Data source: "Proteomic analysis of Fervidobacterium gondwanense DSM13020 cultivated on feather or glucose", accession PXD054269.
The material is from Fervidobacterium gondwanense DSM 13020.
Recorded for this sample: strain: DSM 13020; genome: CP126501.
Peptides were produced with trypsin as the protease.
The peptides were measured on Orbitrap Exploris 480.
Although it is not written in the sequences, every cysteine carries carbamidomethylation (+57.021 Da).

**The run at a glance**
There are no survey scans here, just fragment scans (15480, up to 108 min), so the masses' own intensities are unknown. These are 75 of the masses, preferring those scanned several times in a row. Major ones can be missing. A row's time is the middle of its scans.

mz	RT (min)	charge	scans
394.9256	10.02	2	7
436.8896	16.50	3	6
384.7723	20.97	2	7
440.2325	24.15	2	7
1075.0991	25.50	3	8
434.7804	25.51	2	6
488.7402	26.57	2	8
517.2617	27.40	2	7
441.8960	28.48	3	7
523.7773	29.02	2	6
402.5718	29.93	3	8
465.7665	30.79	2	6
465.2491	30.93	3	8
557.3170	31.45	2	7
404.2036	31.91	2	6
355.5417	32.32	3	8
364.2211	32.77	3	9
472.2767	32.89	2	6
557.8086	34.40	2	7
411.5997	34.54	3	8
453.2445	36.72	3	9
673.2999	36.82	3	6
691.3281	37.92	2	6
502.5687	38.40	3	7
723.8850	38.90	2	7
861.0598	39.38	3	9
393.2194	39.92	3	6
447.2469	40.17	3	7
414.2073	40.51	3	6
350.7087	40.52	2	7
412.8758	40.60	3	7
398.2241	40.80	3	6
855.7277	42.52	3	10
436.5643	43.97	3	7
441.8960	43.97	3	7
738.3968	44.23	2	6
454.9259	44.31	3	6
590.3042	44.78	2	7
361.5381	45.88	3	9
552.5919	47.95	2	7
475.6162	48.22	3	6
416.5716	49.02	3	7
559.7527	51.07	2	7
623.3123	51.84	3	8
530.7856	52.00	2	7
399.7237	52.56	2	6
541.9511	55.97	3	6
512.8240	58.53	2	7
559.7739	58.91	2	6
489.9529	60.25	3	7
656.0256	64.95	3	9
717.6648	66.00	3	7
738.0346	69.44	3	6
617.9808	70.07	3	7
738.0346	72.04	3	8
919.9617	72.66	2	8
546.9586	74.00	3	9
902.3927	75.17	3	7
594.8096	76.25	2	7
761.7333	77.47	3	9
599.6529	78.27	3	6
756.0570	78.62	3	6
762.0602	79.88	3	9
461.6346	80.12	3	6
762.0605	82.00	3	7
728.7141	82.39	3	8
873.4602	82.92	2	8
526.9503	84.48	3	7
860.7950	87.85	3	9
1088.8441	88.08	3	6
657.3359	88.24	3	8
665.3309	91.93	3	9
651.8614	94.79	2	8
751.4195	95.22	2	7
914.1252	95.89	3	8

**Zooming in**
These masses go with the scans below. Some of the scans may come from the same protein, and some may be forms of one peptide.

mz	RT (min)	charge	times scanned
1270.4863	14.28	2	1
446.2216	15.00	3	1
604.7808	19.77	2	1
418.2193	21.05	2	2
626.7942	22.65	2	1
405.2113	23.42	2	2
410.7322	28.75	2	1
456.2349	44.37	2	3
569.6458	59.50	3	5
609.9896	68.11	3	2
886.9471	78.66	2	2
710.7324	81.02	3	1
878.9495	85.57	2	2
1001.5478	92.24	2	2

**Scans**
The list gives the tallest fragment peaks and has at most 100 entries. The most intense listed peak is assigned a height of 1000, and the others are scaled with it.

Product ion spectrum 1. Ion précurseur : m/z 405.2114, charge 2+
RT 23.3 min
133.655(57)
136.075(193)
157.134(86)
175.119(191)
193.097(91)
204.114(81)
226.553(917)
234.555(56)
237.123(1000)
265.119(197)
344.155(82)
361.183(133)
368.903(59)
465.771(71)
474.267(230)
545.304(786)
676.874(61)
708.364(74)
Fragment matches: 136.075 = immonium Y, 175.119 = y(1), 237.123 = a(2), 265.119 = b(2), 344.155 = y(3)-17, 361.183 = y(3), 474.267 = y(4), 545.304 = y(5), 708.364 = y(6)
Suggested sequence: TYALGER
Certainty: 99%
From: Carbohydrate ABC transporter substrate-binding protein, CUT1 family (SAMN02745226_00441, A0A1M7S4G9)

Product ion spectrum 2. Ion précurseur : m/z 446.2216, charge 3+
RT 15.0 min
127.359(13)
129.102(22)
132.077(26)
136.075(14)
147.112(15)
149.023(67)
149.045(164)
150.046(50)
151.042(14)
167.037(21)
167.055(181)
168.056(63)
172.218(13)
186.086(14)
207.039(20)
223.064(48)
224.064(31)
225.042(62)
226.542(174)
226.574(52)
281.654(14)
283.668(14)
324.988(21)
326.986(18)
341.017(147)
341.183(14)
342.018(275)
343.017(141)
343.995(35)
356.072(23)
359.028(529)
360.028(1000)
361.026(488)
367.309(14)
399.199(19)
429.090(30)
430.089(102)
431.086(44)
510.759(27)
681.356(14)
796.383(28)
Fragment matches: 129.102 = y(1)-18, 136.075 = immonium Y, 147.112 = y(1), 283.668 = y(4)(2+), 341.183 = y(5)(2+), 510.759 = y(8)-17(2+), 681.356 = y(5), 796.383 = y(6)
Suggested sequence: NQGQLDDYQKK
Certainty: 90%
From: Carbohydrate ABC transporter substrate-binding protein, CUT1 family (SAMN02745226_00441, A0A1M7S4G9)

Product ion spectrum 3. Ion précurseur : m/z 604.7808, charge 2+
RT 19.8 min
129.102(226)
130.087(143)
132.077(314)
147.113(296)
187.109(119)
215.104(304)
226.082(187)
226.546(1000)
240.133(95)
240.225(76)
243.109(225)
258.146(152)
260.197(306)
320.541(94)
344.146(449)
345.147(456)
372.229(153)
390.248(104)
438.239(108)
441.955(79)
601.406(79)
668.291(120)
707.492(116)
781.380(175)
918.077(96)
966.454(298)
Fragment matches: 129.102 = y(1)-18, 130.087 = y(1)-17, 147.113 = y(1), 226.082 = b(2)-17, 243.109 = b(2), 258.146 = y(2)-17, 344.146 = internal LDD, 438.239 = y(3), 668.291 = y(5), 781.380 = y(6), 966.454 = y(8)
Suggested sequence: NQGQLDDYQK
Certainty: 99%
From: Carbohydrate ABC transporter substrate-binding protein, CUT1 family (SAMN02745226_00441, A0A1M7S4G9)

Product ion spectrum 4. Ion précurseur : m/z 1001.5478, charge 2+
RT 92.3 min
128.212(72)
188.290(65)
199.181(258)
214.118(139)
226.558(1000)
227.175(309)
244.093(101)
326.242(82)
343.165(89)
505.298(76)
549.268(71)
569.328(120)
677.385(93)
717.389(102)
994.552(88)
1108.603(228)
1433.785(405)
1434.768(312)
Fragment matches: 199.181 = a(2), 214.118 = internal VN, 227.175 = b(2), 244.093 = internal NE, 326.242 = b(3), 505.298 = y(5), 569.328 = b(5), 677.385 = y(7), 717.389 = y(14)(2+), 994.552 = y(10), 1108.603 = y(11), 1433.785 = y(14)
Suggested sequence: IIVNEPDINGFLTATVSAK
Certainty: 90%
From: Carbohydrate ABC transporter substrate-binding protein, CUT1 family (SAMN02745226_00441, A0A1M7S4G9)

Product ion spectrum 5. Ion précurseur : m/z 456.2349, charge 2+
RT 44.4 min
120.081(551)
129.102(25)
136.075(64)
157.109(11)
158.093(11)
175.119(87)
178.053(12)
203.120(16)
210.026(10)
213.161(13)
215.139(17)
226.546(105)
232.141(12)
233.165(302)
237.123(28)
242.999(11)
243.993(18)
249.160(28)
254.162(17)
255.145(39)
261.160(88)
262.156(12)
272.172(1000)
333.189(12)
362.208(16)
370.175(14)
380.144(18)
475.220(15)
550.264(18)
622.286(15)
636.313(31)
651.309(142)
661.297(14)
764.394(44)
Fragment matches: 120.081 = immonium F, 136.075 = immonium Y, 157.109 = y(1)-18, 158.093 = y(1)-17, 175.119 = y(1), 215.139 = internal LT, 233.165 = a(2), 254.162 = y(2)-18, 255.145 = y(2)-17, 261.160 = b(2), 272.172 = y(2), 362.208 = b(3), 370.175 = y(3)-17, 380.144 = internal TYD, 550.264 = y(4), 622.286 = b(5)-18, 651.309 = y(5), 764.394 = y(6)
Suggested sequence: FLTYDPR
Certainty: 99%
From: Carbohydrate ABC transporter substrate-binding protein, CUT1 family (SAMN02745226_00441, A0A1M7S4G9)

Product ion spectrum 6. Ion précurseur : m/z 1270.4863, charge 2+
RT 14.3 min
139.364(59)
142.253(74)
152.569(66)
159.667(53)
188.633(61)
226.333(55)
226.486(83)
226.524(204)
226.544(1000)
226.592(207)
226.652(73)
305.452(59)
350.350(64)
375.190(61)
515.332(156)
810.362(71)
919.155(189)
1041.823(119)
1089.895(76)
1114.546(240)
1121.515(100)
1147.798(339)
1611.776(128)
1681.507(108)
Fragment matches: nothing assigned
Suggested sequence: none found

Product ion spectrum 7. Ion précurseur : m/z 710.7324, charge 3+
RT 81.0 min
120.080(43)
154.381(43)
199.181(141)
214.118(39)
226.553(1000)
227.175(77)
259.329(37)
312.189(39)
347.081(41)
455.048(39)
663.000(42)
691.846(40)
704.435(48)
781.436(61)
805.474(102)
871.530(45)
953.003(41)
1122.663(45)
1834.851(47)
Against scan 4, this peptide measures about 128.09 Da heavier. Shared peaks include scan 4's b(2). Moved by the same mass, divided by the ion's charge: scan 4's y(7) to 805.474 (y(8) here), y(10) to 1122.663 (y(11) here), y(14)(2+) to 781.436 (y(15)(2+) here).
Fragment matches: 120.080 = immonium F, 199.181 = a(2), 227.175 = b(2), 704.435 = y(7), 781.436 = y(15)(2+), 805.474 = y(8), 1122.663 = y(11)
Suggested sequence: IIVNEPDINGFLTATVSAKK
Certainty: 90%
From: Carbohydrate ABC transporter substrate-binding protein, CUT1 family (SAMN02745226_00441, A0A1M7S4G9)

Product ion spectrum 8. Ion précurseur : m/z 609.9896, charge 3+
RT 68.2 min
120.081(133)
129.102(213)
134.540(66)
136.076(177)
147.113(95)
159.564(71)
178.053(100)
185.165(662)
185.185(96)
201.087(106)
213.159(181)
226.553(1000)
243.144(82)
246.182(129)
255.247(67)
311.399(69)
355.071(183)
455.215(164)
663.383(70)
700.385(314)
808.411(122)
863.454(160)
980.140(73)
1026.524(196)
Fragment matches: 120.081 = immonium F, 129.102 = y(1)-18, 136.076 = immonium Y, 147.113 = y(1), 185.165 = a(2), 201.087 = internal AE, 213.159 = b(2), 243.144 = internal NK, 246.182 = y(2), 455.215 = internal PDIE, 700.385 = y(6), 808.411 = y(13)(2+), 863.454 = y(7), 1026.524 = y(8)
Suggested sequence: LVAEFNKYYPDIEVK
Certainty: 90%
From: Carbohydrate ABC transporter substrate-binding protein, CUT1 family (SAMN02745226_00441, A0A1M7S4G9)

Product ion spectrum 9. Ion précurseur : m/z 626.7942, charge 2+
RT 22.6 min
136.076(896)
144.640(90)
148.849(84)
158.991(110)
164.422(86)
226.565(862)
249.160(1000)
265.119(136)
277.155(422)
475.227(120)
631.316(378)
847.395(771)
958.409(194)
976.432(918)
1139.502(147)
Fragment matches: 136.076 = immonium Y, 249.160 = a(2), 277.155 = b(2), 475.227 = y(4), 631.316 = y(6), 847.395 = y(8), 958.409 = y(9)-18, 976.432 = y(9), 1139.502 = y(10)
Suggested sequence: LYESEGVENGR
Certainty: 99%
From: Carbohydrate ABC transporter substrate-binding protein, CUT1 family (SAMN02745226_00441, A0A1M7S4G9)

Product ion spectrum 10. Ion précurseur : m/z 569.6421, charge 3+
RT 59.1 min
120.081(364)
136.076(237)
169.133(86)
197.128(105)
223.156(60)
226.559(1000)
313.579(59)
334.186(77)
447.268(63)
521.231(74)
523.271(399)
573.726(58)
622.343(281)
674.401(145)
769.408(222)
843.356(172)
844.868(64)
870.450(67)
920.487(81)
Fragment matches: 120.081 = immonium F, 136.076 = immonium Y, 169.133 = internal PV-28, 197.128 = internal PV, 334.186 = internal PVH, 447.268 = b(4), 523.271 = y(5), 622.343 = y(6), 674.401 = b(6), 769.408 = y(7), 870.450 = y(8), 920.487 = b(8)-18
Suggested sequence: LPVHINYTFVSSTTK
Certainty: 90%
From: Carbohydrate ABC transporter substrate-binding protein, CUT1 family (SAMN02745226_00441, A0A1M7S4G9)

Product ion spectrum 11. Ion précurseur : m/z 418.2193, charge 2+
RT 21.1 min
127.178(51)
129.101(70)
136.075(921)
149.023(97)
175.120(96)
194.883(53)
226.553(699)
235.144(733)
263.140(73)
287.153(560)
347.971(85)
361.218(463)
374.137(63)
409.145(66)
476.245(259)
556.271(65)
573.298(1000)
Fragment matches: 136.075 = immonium Y, 175.120 = y(1), 235.144 = a(2), 263.140 = b(2), 287.153 = y(5)(2+), 361.218 = y(3), 476.245 = y(4), 556.271 = y(5)-17, 573.298 = y(5)
Suggested sequence: YVPDSVR
Certainty: 98%
From: Carbohydrate ABC transporter substrate-binding protein, CUT1 family (SAMN02745226_00441, A0A1M7S4G9)

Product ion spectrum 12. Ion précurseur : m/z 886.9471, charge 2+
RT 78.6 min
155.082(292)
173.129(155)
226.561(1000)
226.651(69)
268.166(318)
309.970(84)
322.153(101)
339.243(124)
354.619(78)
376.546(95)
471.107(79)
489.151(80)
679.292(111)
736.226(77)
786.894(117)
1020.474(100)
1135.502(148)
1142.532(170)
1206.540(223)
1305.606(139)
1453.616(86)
Fragment matches: 173.129 = a(2), 268.166 = internal IPG, 322.153 = y(2), 1020.474 = y(8), 1135.502 = y(9), 1206.540 = y(10), 1305.606 = y(11)
Suggested sequence: SIPGLVADDLINQDM[Oxidation]R
Certainty: 90%
From: Carbohydrate ABC transporter substrate-binding protein, CUT1 family (SAMN02745226_00441, A0A1M7S4G9)

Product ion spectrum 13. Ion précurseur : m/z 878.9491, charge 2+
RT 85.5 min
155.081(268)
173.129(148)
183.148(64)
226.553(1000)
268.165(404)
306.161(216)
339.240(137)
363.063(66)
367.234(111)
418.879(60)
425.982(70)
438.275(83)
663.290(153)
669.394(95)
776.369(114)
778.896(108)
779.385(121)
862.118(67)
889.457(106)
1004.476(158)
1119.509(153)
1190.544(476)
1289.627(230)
Compared with scan 12, this peptide measures about 16.00 Da lighter. Shifted by that mass: scan 12's y(2) to 306.161, y(8) to 1004.476, y(9) to 1119.509, y(10) to 1190.544, y(11) to 1289.627.
Fragment matches: 155.081 = internal PG, 173.129 = a(2), 268.165 = internal IPG, 306.161 = y(2), 367.234 = internal PGLV, 438.275 = internal PGLVA, 663.290 = y(5), 776.369 = y(6), 778.896 = y(14)(2+), 889.457 = y(7), 1004.476 = y(8), 1119.509 = y(9), 1190.544 = y(10), 1289.627 = y(11)
Suggested sequence: SIPGLVADDLINQDMR
Certainty: 99%
From: Carbohydrate ABC transporter substrate-binding protein, CUT1 family (SAMN02745226_00441, A0A1M7S4G9)

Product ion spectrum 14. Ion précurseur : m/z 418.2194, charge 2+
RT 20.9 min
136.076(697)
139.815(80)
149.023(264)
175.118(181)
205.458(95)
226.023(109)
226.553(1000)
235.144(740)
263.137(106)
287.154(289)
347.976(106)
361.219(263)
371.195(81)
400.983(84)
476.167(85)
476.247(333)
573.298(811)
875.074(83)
The same precursor as scan 11 and at about the same time. The peaks in common include that scan's b(2), y(1), y(3), y(4), y(5) and y(5)(2+).
Fragment matches: 136.076 = immonium Y, 175.118 = y(1), 235.144 = a(2), 263.137 = b(2), 287.154 = y(5)(2+), 361.219 = y(3), 476.247 = y(4), 573.298 = y(5)
Suggested sequence: YVPDSVR
Certainty: 99%
From: Carbohydrate ABC transporter substrate-binding protein, CUT1 family (SAMN02745226_00441, A0A1M7S4G9)

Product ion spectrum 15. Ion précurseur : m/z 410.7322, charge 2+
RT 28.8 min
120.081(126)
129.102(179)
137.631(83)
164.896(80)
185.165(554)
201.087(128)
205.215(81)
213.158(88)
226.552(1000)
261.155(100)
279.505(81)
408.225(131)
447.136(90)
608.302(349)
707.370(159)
Fragment matches: 120.081 = immonium F, 129.102 = y(1)-18, 185.165 = a(2), 201.087 = internal AE, 213.158 = b(2), 261.155 = y(2), 408.225 = y(3), 608.302 = y(5), 707.370 = y(6)
Suggested sequence: LVAEFNK
Certainty: 80%
From: Carbohydrate ABC transporter substrate-binding protein, CUT1 family (SAMN02745226_00441, A0A1M7S4G9), if the peptide is right

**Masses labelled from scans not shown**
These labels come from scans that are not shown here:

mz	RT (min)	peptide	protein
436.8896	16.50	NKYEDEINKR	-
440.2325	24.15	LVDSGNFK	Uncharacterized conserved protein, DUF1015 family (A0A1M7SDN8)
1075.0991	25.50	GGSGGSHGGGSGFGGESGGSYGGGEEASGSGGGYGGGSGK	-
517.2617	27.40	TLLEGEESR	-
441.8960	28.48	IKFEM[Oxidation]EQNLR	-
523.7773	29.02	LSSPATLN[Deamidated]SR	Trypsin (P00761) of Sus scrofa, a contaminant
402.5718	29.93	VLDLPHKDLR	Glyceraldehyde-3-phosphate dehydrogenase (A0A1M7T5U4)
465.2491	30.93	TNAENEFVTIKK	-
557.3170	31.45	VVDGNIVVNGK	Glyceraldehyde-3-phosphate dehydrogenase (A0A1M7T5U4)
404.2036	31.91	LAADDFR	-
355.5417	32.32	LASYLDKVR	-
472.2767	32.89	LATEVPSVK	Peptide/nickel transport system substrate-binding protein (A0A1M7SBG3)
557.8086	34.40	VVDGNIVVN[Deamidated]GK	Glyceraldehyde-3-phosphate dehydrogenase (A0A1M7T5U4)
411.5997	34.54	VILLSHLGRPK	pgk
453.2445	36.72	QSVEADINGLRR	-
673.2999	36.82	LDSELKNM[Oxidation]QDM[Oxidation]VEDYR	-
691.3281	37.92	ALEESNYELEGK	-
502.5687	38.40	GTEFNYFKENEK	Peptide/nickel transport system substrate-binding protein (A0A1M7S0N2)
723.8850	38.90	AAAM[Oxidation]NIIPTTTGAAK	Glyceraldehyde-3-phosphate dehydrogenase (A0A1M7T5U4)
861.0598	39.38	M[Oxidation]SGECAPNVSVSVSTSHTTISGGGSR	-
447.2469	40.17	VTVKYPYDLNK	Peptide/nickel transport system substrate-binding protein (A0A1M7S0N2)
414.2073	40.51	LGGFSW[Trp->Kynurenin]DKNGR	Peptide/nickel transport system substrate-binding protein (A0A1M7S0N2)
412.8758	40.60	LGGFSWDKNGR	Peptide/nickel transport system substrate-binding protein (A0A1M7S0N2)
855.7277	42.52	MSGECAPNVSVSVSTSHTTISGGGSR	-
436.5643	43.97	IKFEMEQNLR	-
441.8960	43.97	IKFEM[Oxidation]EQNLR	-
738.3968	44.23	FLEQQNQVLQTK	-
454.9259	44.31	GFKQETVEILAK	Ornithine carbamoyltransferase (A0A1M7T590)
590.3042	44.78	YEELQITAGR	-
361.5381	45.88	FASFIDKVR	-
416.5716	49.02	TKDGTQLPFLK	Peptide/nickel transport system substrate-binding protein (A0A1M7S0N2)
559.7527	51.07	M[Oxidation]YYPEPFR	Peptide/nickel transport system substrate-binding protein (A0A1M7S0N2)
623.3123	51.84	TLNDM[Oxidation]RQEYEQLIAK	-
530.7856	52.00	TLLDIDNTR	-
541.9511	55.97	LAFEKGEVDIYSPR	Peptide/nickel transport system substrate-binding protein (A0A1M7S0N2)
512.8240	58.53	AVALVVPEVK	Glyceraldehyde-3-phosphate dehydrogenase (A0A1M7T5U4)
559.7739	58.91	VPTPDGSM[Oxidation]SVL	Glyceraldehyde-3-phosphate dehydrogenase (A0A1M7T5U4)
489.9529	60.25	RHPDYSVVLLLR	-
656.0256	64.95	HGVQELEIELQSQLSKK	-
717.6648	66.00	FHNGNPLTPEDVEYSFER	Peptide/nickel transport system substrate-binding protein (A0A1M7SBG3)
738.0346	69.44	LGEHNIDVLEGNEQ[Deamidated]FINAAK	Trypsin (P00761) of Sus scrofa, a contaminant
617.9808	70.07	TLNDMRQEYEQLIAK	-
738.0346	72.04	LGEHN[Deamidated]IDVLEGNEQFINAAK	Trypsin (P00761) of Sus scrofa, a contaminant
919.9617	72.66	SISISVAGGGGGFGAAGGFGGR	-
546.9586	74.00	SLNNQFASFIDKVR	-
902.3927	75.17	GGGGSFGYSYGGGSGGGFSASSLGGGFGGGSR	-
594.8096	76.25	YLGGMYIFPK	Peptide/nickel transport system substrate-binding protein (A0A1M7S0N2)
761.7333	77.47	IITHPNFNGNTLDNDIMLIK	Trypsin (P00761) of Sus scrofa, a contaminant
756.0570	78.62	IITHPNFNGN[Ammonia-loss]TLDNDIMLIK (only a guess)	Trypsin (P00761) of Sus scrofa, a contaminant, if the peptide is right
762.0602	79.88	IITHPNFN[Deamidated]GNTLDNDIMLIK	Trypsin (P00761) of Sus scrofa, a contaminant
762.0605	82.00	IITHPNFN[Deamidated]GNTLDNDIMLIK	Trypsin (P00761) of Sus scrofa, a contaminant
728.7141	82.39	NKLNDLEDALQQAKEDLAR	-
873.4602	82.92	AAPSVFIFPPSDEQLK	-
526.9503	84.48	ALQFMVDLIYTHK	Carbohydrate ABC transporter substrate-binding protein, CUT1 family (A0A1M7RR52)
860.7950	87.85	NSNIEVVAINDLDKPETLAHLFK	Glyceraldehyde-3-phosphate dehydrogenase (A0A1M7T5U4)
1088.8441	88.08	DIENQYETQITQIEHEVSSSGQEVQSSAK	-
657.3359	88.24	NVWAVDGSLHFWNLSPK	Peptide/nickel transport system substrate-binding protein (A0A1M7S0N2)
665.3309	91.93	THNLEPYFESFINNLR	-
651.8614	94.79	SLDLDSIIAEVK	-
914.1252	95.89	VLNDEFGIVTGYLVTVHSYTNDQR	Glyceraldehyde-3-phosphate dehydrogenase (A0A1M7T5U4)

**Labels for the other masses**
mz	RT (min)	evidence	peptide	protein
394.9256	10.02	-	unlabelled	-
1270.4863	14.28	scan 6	unlabelled	-
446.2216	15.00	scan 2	NQGQLDDYQKK	Carbohydrate ABC transporter substrate-binding protein, CUT1 family (A0A1M7S4G9)
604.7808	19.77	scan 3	NQGQLDDYQK	Carbohydrate ABC transporter substrate-binding protein, CUT1 family (A0A1M7S4G9)
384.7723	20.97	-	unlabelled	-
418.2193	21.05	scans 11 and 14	YVPDSVR	Carbohydrate ABC transporter substrate-binding protein, CUT1 family (A0A1M7S4G9)
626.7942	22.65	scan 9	LYESEGVENGR	Carbohydrate ABC transporter substrate-binding protein, CUT1 family (A0A1M7S4G9)
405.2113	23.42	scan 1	TYALGER	Carbohydrate ABC transporter substrate-binding protein, CUT1 family (A0A1M7S4G9)
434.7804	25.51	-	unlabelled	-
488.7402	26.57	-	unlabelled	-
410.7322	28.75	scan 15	LVAEFNK (uncertain)	Carbohydrate ABC transporter substrate-binding protein, CUT1 family (A0A1M7S4G9), if the peptide is right
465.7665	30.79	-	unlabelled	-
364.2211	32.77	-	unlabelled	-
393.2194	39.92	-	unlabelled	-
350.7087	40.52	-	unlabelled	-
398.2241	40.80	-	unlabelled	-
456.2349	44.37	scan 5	FLTYDPR	Carbohydrate ABC transporter substrate-binding protein, CUT1 family (A0A1M7S4G9)
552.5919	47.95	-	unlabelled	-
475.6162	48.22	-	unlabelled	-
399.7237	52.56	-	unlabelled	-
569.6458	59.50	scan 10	LPVHINYTFVSSTTK	Carbohydrate ABC transporter substrate-binding protein, CUT1 family (A0A1M7S4G9)
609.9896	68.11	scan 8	LVAEFNKYYPDIEVK	Carbohydrate ABC transporter substrate-binding protein, CUT1 family (A0A1M7S4G9)
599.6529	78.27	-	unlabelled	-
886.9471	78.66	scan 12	SIPGLVADDLINQDM[Oxidation]R	Carbohydrate ABC transporter substrate-binding protein, CUT1 family (A0A1M7S4G9)
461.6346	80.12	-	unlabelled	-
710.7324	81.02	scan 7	IIVNEPDINGFLTATVSAKK	Carbohydrate ABC transporter substrate-binding protein, CUT1 family (A0A1M7S4G9)
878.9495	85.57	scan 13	SIPGLVADDLINQDMR	Carbohydrate ABC transporter substrate-binding protein, CUT1 family (A0A1M7S4G9)
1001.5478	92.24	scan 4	IIVNEPDINGFLTATVSAK	Carbohydrate ABC transporter substrate-binding protein, CUT1 family (A0A1M7S4G9)
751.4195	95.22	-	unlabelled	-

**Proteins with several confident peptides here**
- Scans 1, 2, 3, 4, 5, 7, 8, 9, 10, 11, 12, 13 and 14: 11 peptides of Carbohydrate ABC transporter substrate-binding protein, CUT1 family (SAMN02745226_00441, A0A1M7S4G9). These scans cover residues 38-72, 109-115, 124-130, 225-251, 299-313, 324-330 and 338-348 of its 462 residues. Scan 15 may belong here too.